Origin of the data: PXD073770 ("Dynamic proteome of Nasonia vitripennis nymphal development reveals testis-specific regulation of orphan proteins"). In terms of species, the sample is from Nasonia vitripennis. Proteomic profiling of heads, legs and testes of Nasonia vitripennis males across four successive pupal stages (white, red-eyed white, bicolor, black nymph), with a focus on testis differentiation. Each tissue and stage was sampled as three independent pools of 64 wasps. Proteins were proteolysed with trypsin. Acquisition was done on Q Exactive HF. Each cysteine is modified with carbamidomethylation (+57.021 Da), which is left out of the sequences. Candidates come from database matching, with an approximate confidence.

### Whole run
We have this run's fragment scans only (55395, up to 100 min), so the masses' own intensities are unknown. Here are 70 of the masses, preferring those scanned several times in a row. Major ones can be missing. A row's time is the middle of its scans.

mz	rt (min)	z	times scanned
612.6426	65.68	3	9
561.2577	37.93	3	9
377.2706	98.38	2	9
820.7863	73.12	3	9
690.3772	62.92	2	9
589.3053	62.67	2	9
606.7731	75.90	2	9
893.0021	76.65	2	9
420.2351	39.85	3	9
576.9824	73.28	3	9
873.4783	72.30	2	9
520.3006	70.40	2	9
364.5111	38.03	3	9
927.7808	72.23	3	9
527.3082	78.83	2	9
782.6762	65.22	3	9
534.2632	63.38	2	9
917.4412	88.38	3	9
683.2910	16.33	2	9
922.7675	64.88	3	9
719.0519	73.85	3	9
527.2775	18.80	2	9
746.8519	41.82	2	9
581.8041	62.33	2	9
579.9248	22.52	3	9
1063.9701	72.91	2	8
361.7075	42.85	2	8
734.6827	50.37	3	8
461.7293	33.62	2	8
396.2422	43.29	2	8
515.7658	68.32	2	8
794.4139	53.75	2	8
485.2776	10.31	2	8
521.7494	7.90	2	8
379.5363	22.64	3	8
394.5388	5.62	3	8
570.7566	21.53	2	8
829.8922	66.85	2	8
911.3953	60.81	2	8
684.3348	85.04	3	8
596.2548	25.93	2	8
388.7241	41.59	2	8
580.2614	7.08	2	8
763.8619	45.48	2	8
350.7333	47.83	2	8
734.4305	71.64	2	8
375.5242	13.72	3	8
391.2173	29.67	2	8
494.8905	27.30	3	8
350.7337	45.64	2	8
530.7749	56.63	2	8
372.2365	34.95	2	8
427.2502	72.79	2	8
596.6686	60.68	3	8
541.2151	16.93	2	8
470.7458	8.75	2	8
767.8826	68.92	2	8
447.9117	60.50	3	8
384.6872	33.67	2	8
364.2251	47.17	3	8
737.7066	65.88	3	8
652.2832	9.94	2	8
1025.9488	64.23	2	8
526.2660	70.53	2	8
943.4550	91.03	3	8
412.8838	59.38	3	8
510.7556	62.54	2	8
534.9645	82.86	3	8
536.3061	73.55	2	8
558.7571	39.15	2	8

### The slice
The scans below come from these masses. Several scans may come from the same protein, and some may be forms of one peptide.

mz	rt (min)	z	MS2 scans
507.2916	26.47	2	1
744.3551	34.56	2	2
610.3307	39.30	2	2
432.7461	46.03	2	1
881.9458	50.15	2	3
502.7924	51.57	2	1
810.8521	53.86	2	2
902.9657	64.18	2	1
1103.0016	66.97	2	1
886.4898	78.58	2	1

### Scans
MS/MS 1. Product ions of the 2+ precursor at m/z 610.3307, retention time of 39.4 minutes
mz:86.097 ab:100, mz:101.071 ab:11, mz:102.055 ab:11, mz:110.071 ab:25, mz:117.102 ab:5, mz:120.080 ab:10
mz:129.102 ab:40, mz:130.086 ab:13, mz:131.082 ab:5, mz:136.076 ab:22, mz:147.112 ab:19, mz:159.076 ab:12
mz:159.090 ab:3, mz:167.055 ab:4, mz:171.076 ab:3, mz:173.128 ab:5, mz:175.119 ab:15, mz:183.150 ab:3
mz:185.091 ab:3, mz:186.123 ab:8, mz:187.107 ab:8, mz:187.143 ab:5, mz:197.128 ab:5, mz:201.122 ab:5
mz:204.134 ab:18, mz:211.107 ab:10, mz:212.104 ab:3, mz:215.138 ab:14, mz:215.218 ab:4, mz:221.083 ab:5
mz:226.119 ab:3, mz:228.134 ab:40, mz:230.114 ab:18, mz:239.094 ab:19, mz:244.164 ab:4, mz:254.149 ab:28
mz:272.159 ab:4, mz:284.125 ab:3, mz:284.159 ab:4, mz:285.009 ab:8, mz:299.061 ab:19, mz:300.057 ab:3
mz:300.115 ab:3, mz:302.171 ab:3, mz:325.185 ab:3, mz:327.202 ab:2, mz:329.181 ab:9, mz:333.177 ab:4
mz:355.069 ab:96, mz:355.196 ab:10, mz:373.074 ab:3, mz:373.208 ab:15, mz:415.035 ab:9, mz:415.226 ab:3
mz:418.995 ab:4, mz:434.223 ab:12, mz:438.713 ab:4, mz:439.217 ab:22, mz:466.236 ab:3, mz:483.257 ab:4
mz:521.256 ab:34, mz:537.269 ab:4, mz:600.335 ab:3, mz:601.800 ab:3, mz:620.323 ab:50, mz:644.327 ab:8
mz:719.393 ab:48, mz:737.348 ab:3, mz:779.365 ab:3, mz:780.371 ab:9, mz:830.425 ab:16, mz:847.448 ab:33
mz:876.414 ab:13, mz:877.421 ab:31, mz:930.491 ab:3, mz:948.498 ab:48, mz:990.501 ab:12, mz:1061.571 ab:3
Possible sequences:
1. ASITQVVSTEGK	very strong, 99%
From: RING-type E3 ubiquitin transferase (100123630, A0A7M7IXW0)
Matched peaks:
mz,ion
86.097,imm. L/I
101.071,imm. Q
102.055,imm. E
129.102,y1-H2O
130.086,y1-NH3
131.082,a2
147.112,y1
159.076,b2
173.128,int(SI-CO)
186.123,y2-H2O
187.107,y2-NH3
187.143,int(IT-CO)
197.128,int(IT-H2O)
201.122,int(SI)
204.134,y2
212.104,int(TQ-H2O)
215.138,int(IT)
228.134,int(QV)
230.114,int(TQ)
244.164,a3
254.149,b3-H2O
272.159,b3
284.159,int(SIT-H2O)
302.171,int(SIT)
327.202,int(QVV)
329.181,int(TQV)
333.177,y3
355.196,b4-H2O
373.208,b4
415.226,y8-H2O^2
434.223,y4
466.236,y9-NH3^2
483.257,b5-H2O
521.256,y5
600.335,b6
620.323,y6
719.393,y7
830.425,y8-NH3
847.448,y8
930.491,y9-H2O
948.498,y9
1061.571,y10

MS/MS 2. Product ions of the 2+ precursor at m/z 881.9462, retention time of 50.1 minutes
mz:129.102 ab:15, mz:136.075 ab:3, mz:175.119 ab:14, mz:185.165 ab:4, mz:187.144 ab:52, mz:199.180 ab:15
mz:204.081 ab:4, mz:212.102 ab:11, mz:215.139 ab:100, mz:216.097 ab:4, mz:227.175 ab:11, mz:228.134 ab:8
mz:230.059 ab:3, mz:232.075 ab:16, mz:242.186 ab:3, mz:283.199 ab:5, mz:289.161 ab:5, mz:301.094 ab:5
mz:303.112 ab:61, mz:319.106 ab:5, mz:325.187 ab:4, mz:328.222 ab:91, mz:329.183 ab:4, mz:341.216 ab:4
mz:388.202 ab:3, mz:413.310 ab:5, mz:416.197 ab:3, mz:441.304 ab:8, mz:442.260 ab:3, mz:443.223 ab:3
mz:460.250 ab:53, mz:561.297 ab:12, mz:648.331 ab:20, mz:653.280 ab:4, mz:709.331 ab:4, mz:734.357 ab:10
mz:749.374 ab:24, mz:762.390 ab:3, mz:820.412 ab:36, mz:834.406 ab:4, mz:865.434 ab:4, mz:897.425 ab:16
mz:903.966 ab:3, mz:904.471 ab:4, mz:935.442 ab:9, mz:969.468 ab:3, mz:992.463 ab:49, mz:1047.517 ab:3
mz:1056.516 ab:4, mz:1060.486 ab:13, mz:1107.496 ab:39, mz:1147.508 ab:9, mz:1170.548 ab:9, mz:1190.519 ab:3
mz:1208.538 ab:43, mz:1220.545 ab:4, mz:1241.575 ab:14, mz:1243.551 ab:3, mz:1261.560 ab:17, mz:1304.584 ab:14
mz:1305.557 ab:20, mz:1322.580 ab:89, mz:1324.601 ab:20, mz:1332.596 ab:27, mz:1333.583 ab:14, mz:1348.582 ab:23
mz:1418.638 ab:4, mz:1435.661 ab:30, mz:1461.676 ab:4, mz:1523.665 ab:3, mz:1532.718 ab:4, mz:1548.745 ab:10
Possible sequences:
1. TLLINTDGDATSTPTSR	very strong, 99%
From: RING-type E3 ubiquitin transferase (100123630, A0A7M7IXW0)
Matched peaks:
mz,ion
175.119,y1
187.144,a2
199.180,int(LL-CO)
215.139,b2
216.097,int(NT)
227.175,int(LL)
228.134,int(IN)
328.222,b3
329.183,int(INT)
341.216,int(LIN)
413.310,a4
441.304,b4
443.223,y4-NH3
460.250,y4
561.297,y5
648.331,y6
653.280,y13-NH3^2
709.331,y14-H2O^2
749.374,y7
820.412,y8
935.442,y9
992.463,y10
1107.496,y11
1190.519,y12-H2O
1208.538,y12
1305.557,y13-NH3
1322.580,y13
1418.638,y14-NH3
1435.661,y14
1548.745,y15
Further peaks fit a co-eluting peptide: CAAISNSYYTCAINR, 2+, precursor 882.40. Ions: b2 232.075, y2 289.161, b3 303.112, b4 416.197, y6 734.357, y7 897.425, y8 1060.486, y10 1261.560, y12 1461.676, y13 1532.718

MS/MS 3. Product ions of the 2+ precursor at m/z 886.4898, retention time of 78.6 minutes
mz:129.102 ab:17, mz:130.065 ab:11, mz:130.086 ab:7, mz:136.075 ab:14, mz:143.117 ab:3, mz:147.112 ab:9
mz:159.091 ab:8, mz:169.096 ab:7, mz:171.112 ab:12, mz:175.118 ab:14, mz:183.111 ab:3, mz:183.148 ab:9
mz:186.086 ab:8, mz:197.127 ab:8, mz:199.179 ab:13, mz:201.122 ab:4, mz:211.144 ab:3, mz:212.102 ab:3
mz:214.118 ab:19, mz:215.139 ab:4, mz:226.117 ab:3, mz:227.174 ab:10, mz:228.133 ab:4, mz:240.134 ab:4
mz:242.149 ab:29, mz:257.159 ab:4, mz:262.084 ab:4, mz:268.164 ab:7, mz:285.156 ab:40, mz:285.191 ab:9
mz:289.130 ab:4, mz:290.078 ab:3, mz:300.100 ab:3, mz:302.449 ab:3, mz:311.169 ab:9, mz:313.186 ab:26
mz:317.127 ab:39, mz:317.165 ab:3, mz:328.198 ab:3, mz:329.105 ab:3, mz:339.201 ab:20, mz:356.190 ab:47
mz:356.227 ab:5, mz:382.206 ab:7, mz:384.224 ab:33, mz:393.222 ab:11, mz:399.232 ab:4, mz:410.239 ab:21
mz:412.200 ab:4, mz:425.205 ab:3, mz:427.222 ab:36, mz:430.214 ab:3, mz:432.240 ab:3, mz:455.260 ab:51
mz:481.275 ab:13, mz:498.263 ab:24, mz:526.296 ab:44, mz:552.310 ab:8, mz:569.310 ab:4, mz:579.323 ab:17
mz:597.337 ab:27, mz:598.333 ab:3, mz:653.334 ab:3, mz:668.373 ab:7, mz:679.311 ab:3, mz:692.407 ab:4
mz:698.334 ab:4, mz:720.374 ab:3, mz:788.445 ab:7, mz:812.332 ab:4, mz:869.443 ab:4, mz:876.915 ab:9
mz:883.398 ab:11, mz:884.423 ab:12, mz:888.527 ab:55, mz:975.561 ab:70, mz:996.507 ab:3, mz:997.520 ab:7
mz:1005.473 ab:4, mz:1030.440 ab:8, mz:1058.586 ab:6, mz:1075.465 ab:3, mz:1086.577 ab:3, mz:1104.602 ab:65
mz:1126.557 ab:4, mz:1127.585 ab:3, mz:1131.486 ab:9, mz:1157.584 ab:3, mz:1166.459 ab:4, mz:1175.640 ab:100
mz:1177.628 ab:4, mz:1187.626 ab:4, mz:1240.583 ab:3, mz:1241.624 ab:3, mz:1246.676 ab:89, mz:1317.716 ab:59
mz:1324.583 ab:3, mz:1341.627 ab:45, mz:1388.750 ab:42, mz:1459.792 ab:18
Possible sequences:
1. VAAAAAAAAESPVISVFAR	very strong, 99%
From: RING-type E3 ubiquitin transferase (100123630, A0A7M7IXW0)
Matched peaks:
mz,ion
143.117,a2
171.112,b2
175.118,y1
183.111,int(IS-H2O)
197.127,int(PV)
201.122,int(IS)
214.118,int(AAA)
242.149,b3
285.156,int(AAAA)
285.191,a4
313.186,b4
356.227,a5
384.224,b5
393.222,y3
455.260,b6
526.296,b7
579.323,y5
597.337,b8
668.373,b9
692.407,y6
888.527,y8
975.561,y9
1104.602,y10
1175.640,y11
1246.676,y12
1317.716,y13
1388.750,y14
1459.792,y15

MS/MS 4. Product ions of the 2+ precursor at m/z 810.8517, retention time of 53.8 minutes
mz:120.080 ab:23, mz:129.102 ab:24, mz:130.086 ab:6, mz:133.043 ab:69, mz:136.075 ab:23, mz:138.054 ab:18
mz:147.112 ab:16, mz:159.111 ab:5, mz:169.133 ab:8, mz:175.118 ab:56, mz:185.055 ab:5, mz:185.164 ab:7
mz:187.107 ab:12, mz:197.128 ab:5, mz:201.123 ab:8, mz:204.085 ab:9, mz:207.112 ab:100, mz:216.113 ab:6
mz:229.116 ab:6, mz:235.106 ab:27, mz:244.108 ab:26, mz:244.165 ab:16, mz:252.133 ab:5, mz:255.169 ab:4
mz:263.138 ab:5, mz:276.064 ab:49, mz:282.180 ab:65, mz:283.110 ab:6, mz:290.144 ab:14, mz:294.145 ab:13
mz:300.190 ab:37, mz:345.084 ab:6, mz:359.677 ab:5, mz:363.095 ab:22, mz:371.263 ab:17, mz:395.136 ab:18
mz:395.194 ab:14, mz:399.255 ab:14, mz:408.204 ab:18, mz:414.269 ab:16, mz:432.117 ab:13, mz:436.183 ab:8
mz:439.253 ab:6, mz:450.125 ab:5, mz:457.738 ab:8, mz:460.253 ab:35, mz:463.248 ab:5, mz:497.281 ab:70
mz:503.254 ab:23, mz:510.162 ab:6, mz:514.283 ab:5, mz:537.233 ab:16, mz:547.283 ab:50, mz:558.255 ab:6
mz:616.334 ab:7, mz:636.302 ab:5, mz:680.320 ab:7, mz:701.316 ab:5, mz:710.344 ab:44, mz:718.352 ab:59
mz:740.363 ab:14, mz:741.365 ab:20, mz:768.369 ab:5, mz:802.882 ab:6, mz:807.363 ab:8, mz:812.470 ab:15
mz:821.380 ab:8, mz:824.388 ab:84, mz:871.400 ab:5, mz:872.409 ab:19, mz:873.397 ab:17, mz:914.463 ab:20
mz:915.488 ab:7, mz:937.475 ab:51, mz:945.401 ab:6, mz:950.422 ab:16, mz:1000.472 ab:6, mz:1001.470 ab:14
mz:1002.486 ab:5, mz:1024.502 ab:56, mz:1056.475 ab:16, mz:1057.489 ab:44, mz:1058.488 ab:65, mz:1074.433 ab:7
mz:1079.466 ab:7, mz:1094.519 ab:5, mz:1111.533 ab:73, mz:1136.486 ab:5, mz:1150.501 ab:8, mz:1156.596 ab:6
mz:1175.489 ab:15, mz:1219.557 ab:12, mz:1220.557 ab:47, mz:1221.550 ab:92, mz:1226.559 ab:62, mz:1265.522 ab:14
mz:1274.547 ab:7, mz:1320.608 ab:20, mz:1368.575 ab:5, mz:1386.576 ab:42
Possible sequences:
1. SFCDSSINYSGIDR	very strong, 99%
From: RING-type E3 ubiquitin transferase (100123630, A0A7M7IXW0)
Matched peaks:
mz,ion
120.080,imm. F
133.043,imm. C(cam)
136.075,imm. Y
175.118,y1
207.112,a2
235.106,b2
290.144,y2
345.084,int(CDS-H2O)
363.095,int(CDS)
395.136,b3
450.125,int(CDSS)
460.253,y4
510.162,b4
547.283,y5
710.344,y6
807.363,y7-NH3
824.388,y7
937.475,y8
1024.502,y9
1094.519,y10-NH3
1111.533,y10
1226.559,y11
1368.575,y12-H2O
1386.576,y12
Further peaks fit a co-eluting peptide: KM[+15.9949]AASVNPVIEVTENSGEYTM[+15.9949]K, 3+, precursor 810.72. Ions: y1 147.112, y2 294.145, y3 395.194, y4 558.255, b7 718.352, y9 1074.433, b11 1156.596, y10 1175.489, y11 1274.547

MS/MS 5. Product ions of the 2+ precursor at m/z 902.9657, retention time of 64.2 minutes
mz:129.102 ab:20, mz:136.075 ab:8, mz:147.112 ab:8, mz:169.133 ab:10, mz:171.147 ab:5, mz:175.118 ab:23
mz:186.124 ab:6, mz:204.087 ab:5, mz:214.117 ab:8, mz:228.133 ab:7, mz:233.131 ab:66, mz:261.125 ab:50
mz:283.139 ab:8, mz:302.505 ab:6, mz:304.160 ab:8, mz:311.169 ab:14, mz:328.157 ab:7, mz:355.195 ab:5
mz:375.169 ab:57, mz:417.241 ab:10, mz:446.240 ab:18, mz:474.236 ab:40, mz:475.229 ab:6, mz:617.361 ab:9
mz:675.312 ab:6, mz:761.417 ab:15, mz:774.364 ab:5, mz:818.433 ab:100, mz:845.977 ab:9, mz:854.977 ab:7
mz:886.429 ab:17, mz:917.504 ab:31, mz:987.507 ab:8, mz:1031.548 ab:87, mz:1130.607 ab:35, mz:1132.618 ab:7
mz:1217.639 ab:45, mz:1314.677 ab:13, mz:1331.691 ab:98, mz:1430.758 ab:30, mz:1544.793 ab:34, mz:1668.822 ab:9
Possible sequences:
1. M[+15.9949]INVNSVNVGGSSLLER	very strong, 99%
From: RING-type E3 ubiquitin transferase (100123630, A0A7M7IXW0)
Matched peaks:
mz,ion
175.118,y1
186.124,int(NV-CO)
214.117,int(NV)
228.133,int(IN)
233.131,a2
261.125,b2
304.160,y2
311.169,b3-CH4SO
375.169,b3
417.241,y3
446.240,a4
474.236,b4
617.361,y5
675.312,b6
761.417,y7
818.433,y8
917.504,y9
1031.548,y10
1130.607,y11
1217.639,y12
1314.677,y13-NH3
1331.691,y13
1430.758,y14
1544.793,y15

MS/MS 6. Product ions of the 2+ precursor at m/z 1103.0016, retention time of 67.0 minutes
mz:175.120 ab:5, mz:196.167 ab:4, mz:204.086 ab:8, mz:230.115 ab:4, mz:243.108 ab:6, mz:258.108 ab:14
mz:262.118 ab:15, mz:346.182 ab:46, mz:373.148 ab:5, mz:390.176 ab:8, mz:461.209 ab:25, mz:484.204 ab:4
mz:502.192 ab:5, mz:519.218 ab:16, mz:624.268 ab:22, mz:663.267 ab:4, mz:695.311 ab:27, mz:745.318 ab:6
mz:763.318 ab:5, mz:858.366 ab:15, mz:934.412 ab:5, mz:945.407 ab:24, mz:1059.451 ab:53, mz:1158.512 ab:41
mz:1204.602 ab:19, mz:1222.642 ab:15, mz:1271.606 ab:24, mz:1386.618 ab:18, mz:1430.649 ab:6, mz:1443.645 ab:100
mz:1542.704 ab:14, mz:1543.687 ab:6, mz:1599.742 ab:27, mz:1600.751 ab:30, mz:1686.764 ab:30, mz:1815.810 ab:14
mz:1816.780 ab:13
Possible sequences:
1. FNQESGVGDIVNSYAYDGNR	very strong, 99%
From: RING-type E3 ubiquitin transferase (100123630, A0A7M7IXW0)
Matched peaks:
mz,ion
175.120,y1
230.115,int(QE-CO)
243.108,int(NQ)
258.108,int(QE)
262.118,b2
346.182,y3
373.148,b3-NH3
390.176,b3
461.209,y4
502.192,b4-NH3
519.218,b4
624.268,y5
663.267,b6
695.311,y6
745.318,b7-NH3
858.366,y7
945.407,y8
1059.451,y9
1158.512,y10
1271.606,y11
1386.618,y12
1443.645,y13
1542.704,y14
1599.742,y15
1600.751,y15 13C
1686.764,y16
1815.810,y17

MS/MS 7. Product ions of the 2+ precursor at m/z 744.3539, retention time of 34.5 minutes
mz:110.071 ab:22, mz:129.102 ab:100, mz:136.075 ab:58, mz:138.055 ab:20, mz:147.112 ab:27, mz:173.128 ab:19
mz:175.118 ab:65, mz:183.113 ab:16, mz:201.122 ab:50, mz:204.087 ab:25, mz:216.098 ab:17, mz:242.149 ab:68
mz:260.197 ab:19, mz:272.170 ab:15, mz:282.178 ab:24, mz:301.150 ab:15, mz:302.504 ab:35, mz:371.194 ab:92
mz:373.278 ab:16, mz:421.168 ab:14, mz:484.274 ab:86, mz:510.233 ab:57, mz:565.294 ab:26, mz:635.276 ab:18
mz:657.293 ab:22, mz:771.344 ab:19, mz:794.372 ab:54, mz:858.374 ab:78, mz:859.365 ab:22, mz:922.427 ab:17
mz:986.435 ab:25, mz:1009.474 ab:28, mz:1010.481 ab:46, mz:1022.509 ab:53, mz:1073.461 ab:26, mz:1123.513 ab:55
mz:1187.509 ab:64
Possible sequences:
1. LSVNSQSNFSTM[+15.9949]R with an M+1 precursor	very strong, 99%
From: RING-type E3 ubiquitin transferase (100123630, A0A7M7IXW0)
Matched peaks:
mz,ion
173.128,a2
175.118,y1
183.113,b2-H2O
201.122,b2
282.178,b3-H2O
301.150,int(SVN)
510.233,y4
635.276,y11-NH3^2
657.293,y5
771.344,y6
794.372,y7-CH4SO
858.374,y7
986.435,y8
1073.461,y9
1123.513,y10-CH4SO
1187.509,y10

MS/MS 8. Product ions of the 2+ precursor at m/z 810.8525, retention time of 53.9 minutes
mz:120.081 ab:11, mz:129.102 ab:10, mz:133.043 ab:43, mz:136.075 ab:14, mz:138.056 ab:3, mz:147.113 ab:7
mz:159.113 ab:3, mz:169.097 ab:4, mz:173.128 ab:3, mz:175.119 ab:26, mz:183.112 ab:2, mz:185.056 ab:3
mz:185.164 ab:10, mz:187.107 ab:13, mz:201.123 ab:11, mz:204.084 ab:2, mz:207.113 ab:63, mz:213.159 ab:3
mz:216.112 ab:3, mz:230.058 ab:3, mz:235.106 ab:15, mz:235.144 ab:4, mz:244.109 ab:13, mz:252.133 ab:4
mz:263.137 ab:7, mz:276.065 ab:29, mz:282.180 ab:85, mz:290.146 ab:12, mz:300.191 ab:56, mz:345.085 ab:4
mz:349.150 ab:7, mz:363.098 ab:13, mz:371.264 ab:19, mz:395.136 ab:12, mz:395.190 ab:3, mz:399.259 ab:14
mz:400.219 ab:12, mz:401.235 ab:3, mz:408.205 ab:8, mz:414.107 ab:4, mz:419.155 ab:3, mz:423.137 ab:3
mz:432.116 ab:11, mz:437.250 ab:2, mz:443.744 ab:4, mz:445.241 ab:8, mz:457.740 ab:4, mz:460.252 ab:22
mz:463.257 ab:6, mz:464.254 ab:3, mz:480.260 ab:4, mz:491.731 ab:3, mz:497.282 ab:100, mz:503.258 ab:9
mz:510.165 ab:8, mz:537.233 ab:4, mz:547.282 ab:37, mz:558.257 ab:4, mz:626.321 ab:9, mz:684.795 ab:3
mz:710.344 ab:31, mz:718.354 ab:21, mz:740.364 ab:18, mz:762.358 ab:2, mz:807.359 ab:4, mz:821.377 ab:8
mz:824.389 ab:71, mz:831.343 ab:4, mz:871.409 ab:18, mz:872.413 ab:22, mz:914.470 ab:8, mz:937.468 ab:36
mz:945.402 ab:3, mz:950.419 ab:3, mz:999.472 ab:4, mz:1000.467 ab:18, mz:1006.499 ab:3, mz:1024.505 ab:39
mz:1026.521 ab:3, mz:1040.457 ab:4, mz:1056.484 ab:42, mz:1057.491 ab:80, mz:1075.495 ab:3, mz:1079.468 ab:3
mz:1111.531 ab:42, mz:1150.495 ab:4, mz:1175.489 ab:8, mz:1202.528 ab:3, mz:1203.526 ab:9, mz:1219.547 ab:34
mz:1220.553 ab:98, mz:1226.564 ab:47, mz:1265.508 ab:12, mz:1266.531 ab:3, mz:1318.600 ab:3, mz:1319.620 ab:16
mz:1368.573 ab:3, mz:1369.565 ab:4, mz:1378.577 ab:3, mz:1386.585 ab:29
The same precursor as scan 4 and at about the same time. Recurring here: that scan's y5, y6, y7, y8, y9, y10, y11 and y12.
Possible sequences:
1. SFCDSSINYSGIDR	very strong, 99%
From: RING-type E3 ubiquitin transferase (100123630, A0A7M7IXW0)
Matched peaks:
mz,ion
120.081,imm. F
133.043,imm. C(cam)
136.075,imm. Y
175.119,y1
207.113,a2
235.106,b2
290.146,y2
345.085,int(CDS-H2O)
363.098,int(CDS)
395.136,b3
460.252,y4
510.165,b4
547.282,y5
684.795,y12-H2O^2
710.344,y6
807.359,y7-NH3
824.389,y7
937.468,y8
1006.499,y9-H2O
1024.505,y9
1111.531,y10
1226.564,y11
1368.573,y12-H2O
1369.565,y12-NH3
1386.585,y12
Further peaks fit a co-eluting peptide: VSLVYGQMNEPPGAR, 2+, precursor 809.41. Ions: b2 187.107, b3 300.191, b4 399.259, y5 497.282, y6 626.321, y7 740.364, y8 871.409, y9 999.472, y10 1056.484, y11 1219.547

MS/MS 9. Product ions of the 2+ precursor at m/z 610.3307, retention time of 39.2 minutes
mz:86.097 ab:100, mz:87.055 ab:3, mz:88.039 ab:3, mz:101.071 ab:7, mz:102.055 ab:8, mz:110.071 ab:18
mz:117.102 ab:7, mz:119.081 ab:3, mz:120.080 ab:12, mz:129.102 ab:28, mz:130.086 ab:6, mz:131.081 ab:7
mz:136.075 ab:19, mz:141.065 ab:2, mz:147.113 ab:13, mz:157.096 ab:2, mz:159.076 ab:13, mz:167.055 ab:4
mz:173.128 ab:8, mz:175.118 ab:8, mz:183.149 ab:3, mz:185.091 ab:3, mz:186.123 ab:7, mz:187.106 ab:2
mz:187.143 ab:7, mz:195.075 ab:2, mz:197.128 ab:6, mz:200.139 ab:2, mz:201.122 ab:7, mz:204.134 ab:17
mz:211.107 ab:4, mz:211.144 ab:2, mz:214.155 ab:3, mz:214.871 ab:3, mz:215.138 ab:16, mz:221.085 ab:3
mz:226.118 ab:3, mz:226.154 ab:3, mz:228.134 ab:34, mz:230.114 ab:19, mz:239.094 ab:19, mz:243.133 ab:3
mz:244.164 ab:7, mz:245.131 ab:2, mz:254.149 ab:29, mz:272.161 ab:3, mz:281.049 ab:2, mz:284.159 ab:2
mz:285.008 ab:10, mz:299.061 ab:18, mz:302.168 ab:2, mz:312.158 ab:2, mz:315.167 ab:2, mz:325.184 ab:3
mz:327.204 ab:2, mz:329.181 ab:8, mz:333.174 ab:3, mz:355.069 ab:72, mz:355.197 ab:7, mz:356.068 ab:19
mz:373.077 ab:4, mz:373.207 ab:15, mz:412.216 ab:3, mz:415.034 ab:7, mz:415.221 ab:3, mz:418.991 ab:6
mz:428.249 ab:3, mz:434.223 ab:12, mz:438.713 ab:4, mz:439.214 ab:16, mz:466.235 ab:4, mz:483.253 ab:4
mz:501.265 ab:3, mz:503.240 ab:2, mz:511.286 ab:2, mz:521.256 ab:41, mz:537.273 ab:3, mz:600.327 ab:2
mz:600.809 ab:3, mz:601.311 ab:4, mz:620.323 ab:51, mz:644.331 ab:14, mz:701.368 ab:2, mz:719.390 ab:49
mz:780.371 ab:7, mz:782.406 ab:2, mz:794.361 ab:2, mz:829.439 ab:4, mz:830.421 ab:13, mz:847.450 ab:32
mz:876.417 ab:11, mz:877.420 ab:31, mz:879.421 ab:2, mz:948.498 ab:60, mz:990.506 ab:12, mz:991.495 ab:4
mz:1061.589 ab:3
Same precursor as scan 1 and at about the same time. The peaks in common include scan 1's y3, y4, y5, y6, y7, y8, y9 and y10.
Possible sequences:
1. ASITQVVSTEGK	very strong, 99%
From: RING-type E3 ubiquitin transferase (100123630, A0A7M7IXW0)
Matched peaks:
mz,ion
86.097,imm. L/I
101.071,imm. Q
102.055,imm. E
129.102,y1-H2O
130.086,y1-NH3
131.081,a2
141.065,b2-H2O
147.113,y1
159.076,b2
173.128,int(SI-CO)
186.123,y2-H2O
187.106,y2-NH3
187.143,int(IT-CO)
197.128,int(IT-H2O)
200.139,int(QV-CO)
201.122,int(SI)
204.134,y2
215.138,int(IT)
228.134,int(QV)
230.114,int(TQ)
244.164,a3
254.149,b3-H2O
272.161,b3
284.159,int(SIT-H2O)
302.168,int(SIT)
315.167,y3-H2O
327.204,int(QVV)
329.181,int(TQV)
333.174,y3
355.197,b4-H2O
373.207,b4
415.221,y8-H2O^2
428.249,int(TQVV)
434.223,y4
466.235,y9-NH3^2
483.253,b5-H2O
501.265,b5
503.240,y5-H2O
521.256,y5
600.327,b6
620.323,y6
719.390,y7
829.439,y8-H2O
830.421,y8-NH3
847.450,y8
948.498,y9
1061.589,y10

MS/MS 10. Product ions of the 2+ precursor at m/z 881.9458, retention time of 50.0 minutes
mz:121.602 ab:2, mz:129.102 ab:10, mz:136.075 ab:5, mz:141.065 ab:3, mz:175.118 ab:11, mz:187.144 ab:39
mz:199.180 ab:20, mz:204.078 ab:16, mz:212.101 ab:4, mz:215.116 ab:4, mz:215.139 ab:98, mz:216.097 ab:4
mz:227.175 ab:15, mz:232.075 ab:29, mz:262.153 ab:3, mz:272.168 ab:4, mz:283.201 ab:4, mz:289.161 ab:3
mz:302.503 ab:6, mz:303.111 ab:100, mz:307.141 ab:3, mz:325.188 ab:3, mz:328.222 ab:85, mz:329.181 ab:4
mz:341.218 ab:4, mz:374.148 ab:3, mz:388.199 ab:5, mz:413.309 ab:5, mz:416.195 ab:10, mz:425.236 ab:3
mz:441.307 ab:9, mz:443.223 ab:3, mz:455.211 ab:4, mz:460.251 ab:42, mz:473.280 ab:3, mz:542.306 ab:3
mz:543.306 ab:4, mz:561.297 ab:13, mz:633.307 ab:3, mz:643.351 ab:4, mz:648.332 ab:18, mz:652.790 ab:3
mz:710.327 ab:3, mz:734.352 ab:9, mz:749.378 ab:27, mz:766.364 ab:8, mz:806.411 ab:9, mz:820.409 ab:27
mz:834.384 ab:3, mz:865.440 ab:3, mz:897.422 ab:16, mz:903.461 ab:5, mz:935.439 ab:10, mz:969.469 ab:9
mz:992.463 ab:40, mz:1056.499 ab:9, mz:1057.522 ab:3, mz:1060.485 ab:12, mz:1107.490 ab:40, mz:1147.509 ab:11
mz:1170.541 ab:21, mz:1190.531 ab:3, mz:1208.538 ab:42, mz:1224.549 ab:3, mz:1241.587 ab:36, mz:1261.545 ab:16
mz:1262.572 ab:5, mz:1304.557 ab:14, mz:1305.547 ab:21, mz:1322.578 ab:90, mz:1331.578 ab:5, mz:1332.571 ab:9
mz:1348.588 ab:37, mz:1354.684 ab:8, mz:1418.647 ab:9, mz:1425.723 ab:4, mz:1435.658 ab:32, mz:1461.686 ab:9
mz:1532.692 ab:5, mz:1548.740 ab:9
The same precursor as scan 2 and at about the same time. Shared peaks include that scan's y8, y9, y10, y11, y12, y13, y14 and y15.
Possible sequences:
1. TLLINTDGDATSTPTSR	very strong, 99%
From: RING-type E3 ubiquitin transferase (100123630, A0A7M7IXW0)
Matched peaks:
mz,ion
175.118,y1
187.144,a2
199.180,int(LL-CO)
215.139,b2
216.097,int(NT)
227.175,int(LL)
262.153,y2
328.222,b3
329.181,int(INT)
341.218,int(LIN)
413.309,a4
441.307,b4
443.223,y4-NH3
460.251,y4
561.297,y5
648.332,y6
652.790,y13-H2O^2
749.378,y7
766.364,y15-NH3^2
820.409,y8
935.439,y9
992.463,y10
1107.490,y11
1190.531,y12-H2O
1208.538,y12
1305.547,y13-NH3
1322.578,y13
1418.647,y14-NH3
1435.658,y14
1548.740,y15
Further peaks fit a co-eluting peptide: CAAISNSYYTCAINR, 2+, precursor 882.40. Ions: b2 232.075, y2 289.161, b3 303.111, b4 416.195, y4 473.280, y7 897.422, y8 1060.485, y11 1348.588, y12 1461.686

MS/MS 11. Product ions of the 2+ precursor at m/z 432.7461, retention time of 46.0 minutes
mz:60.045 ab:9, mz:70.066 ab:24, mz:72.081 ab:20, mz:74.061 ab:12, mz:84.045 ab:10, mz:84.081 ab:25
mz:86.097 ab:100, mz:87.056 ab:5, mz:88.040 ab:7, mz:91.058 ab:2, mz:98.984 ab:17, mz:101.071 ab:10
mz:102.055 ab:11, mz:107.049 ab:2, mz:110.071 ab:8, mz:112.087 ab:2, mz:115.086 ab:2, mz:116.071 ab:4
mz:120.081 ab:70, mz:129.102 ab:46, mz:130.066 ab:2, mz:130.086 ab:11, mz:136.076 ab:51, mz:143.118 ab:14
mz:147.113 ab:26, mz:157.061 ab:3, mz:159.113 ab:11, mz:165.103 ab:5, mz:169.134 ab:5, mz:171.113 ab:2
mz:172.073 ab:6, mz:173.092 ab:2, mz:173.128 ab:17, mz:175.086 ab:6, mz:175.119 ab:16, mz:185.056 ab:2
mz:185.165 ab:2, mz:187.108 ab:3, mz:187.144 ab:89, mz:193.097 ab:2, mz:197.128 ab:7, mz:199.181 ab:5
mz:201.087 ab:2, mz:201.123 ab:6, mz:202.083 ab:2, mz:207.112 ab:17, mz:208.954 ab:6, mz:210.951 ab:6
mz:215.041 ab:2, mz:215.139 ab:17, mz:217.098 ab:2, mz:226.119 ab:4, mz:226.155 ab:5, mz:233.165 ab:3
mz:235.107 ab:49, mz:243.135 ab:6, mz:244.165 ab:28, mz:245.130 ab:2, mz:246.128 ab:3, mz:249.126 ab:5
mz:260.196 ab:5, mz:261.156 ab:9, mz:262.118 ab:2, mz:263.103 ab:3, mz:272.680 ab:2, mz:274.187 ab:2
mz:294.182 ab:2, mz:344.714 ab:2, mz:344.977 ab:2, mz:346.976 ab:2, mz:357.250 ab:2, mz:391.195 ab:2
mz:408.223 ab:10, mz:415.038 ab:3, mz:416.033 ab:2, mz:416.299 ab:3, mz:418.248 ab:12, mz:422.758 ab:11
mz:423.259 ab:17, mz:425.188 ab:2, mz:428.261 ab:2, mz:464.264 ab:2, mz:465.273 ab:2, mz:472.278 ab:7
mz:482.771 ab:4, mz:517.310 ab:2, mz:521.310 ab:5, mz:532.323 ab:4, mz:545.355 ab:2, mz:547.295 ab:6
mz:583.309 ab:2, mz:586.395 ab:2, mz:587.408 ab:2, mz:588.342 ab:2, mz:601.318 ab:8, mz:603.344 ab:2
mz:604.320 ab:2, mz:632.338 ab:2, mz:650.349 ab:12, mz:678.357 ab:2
Possible sequences:
1. TIEIFNK	very strong, 99%
From: RING-type E3 ubiquitin transferase (100123630, A0A7M7IXW0)
Matched peaks:
mz,ion
74.061,a1
84.045,imm. E-H2O
84.081,imm. K-NH3
86.097,imm. L/I
87.056,imm. N
102.055,imm. E
120.081,imm. F
129.102,y1-H2O
130.086,y1-NH3
147.113,y1
187.144,a2
197.128,b2-H2O
215.139,b2
261.156,y2
391.195,y3-NH3
408.223,y3
521.310,y4
632.338,y5-H2O
650.349,y5

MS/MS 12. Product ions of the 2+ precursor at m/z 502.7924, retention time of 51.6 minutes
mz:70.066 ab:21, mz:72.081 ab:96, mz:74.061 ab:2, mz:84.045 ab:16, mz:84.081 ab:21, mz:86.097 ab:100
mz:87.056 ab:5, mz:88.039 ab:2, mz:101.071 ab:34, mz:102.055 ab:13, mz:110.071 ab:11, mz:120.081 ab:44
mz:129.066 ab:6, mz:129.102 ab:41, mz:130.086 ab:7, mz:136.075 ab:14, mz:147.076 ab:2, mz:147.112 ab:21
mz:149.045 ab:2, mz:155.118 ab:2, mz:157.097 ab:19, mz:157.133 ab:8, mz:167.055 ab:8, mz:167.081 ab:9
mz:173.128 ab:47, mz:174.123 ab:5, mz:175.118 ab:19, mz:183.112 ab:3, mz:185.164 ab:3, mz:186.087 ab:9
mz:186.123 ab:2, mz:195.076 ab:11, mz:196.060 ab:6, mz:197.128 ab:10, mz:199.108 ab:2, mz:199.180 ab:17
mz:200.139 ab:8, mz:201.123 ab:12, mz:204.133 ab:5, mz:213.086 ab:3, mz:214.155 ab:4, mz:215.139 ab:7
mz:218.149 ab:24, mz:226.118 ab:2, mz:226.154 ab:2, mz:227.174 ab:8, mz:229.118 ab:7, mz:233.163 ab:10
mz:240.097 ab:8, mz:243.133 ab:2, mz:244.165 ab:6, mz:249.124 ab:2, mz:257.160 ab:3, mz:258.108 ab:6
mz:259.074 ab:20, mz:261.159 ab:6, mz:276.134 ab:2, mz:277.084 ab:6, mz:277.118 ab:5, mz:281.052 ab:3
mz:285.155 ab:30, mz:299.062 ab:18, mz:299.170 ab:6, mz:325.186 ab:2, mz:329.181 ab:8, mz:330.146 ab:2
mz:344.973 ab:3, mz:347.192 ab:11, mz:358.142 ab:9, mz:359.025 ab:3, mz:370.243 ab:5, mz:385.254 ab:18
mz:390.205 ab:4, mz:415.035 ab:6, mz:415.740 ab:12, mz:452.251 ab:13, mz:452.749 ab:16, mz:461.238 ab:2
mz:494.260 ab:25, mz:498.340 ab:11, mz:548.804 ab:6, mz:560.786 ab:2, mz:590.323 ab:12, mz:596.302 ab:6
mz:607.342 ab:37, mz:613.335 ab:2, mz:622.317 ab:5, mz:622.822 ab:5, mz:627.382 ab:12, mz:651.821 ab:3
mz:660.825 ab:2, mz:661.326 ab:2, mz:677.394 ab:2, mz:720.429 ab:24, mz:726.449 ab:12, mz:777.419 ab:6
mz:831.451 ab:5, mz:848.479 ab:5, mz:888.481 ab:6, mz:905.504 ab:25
Possible sequences:
1. VGQILFEAK	very strong, 99%
From: RING-type E3 ubiquitin transferase (100123630, A0A7M7IXW0)
Matched peaks:
mz,ion
72.081,imm. V
84.045,imm. E-H2O
84.081,imm. K-NH3
86.097,imm. L/I
101.071,imm. Q
102.055,imm. E
120.081,imm. F
129.102,a2
130.086,y1-NH3
147.112,y1
157.097,b2
186.087,int(GQ)
199.180,int(IL-CO)
200.139,y2-H2O
201.123,y2-NH3
218.149,y2
227.174,int(IL)
233.163,int(LF-CO)
249.124,int(FE-CO)
257.160,a3
261.159,int(LF)
277.118,int(FE)
285.155,b3
299.170,int(GQI)
329.181,y3-H2O
347.192,y3
415.740,y7-H2O^2
461.238,int(LFEA)
494.260,y4
607.342,y5
720.429,y6
831.451,y7-NH3
848.479,y7
888.481,y8-NH3
905.504,y8

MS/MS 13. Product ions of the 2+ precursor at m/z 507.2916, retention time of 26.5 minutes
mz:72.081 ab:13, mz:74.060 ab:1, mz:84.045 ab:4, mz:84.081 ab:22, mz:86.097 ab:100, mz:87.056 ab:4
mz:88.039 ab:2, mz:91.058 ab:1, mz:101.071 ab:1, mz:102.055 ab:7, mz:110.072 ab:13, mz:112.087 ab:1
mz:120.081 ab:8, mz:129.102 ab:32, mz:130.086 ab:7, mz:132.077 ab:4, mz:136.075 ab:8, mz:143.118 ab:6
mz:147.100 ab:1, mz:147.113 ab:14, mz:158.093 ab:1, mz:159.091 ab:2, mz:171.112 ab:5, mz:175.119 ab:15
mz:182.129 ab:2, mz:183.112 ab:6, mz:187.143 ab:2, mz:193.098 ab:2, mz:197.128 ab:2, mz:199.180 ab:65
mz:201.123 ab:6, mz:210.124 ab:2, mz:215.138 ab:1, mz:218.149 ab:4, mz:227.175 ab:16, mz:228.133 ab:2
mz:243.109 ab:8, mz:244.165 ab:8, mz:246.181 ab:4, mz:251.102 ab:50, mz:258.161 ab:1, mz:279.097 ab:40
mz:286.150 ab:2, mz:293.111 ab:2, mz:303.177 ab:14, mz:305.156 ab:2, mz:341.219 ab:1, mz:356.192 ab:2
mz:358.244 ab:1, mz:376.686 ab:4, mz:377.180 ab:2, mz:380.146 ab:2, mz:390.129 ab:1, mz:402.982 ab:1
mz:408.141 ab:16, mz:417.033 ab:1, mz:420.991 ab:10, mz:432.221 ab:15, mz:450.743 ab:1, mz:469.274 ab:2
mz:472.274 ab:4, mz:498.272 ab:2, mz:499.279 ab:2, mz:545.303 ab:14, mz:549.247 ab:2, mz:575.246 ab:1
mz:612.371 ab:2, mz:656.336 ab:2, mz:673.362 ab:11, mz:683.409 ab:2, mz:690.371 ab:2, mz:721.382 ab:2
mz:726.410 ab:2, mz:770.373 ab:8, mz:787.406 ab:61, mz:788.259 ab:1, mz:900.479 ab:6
Possible sequences:
1. IINQIEQR	very strong, 99%
From: RING-type E3 ubiquitin transferase (100123630, A0A7M7IXW0)
Matched peaks:
mz,ion
84.045,imm. E-H2O
86.097,imm. L/I
87.056,imm. N
101.071,imm. Q
102.055,imm. E
112.087,imm. R-NH3
158.093,y1-NH3
175.119,y1
199.180,a2
227.175,b2
228.133,int(IN)
243.109,int(NQ)
286.150,y2-NH3
303.177,y2
341.219,b3
356.192,int(INQ)
432.221,y3
450.743,y7^2
469.274,b4
545.303,y4
656.336,y5-NH3
673.362,y5
770.373,y6-NH3
787.406,y6
900.479,y7

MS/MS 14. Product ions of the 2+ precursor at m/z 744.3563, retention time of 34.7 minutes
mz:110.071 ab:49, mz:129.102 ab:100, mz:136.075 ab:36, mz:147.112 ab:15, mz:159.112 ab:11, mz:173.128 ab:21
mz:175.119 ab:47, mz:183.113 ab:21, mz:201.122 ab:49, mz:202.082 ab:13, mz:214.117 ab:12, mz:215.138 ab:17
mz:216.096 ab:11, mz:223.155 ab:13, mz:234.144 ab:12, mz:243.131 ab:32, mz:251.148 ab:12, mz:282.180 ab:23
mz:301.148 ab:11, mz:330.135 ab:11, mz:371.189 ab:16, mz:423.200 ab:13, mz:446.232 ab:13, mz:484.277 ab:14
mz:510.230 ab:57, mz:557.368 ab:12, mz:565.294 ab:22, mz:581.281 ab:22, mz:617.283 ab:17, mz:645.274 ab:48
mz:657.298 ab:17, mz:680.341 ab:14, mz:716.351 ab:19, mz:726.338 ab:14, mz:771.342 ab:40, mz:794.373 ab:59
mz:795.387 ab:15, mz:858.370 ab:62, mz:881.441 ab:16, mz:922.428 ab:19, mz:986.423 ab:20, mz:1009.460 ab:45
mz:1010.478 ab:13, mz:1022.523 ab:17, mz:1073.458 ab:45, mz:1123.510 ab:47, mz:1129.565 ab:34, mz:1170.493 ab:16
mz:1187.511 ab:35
Possible sequences:
1. LSVNSQSNFSTM[+15.9949]R with an M+1 precursor	very strong, 99%
From: RING-type E3 ubiquitin transferase (100123630, A0A7M7IXW0)
Matched peaks:
mz,ion
173.128,a2
175.119,y1
183.113,b2-H2O
201.122,b2
282.180,b3-H2O
301.148,int(SVN)
423.200,y3
446.232,y4-CH4SO
510.230,y4
657.298,y5
716.351,b7
771.342,y6
794.373,y7-CH4SO
858.370,y7
922.428,y8-CH4SO
986.423,y8
1009.460,y9-CH4SO
1073.458,y9
1123.510,y10-CH4SO
1170.493,y10-NH3
1187.511,y10

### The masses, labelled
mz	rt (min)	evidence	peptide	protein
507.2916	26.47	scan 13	IINQIEQR	RING-type E3 ubiquitin transferase (A0A7M7IXW0)
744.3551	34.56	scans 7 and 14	LSVNSQSNFSTM[+15.9949]R with an M+1 precursor	RING-type E3 ubiquitin transferase (A0A7M7IXW0)
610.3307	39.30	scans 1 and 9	ASITQVVSTEGK	RING-type E3 ubiquitin transferase (A0A7M7IXW0)
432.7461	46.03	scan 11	TIEIFNK	RING-type E3 ubiquitin transferase (A0A7M7IXW0)
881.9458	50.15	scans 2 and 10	TLLINTDGDATSTPTSR	RING-type E3 ubiquitin transferase (A0A7M7IXW0)
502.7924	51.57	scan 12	VGQILFEAK	RING-type E3 ubiquitin transferase (A0A7M7IXW0)
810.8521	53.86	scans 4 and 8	SFCDSSINYSGIDR	RING-type E3 ubiquitin transferase (A0A7M7IXW0)
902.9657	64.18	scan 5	M[+15.9949]INVNSVNVGGSSLLER	RING-type E3 ubiquitin transferase (A0A7M7IXW0)
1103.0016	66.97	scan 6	FNQESGVGDIVNSYAYDGNR	RING-type E3 ubiquitin transferase (A0A7M7IXW0)
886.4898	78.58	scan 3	VAAAAAAAAESPVISVFAR	RING-type E3 ubiquitin transferase (A0A7M7IXW0)

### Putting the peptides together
- Scans 1, 2, 3, 4, 5, 6, 7, 8, 9, 10, 11, 12, 13 and 14: 10 peptides of RING-type E3 ubiquitin transferase (100123630, A0A7M7IXW0). These scans cover residues 39-55, 91-103, 136-155, 466-482, 549-562, 615-650, 740-746 and 1231-1242 of its 1267 residues.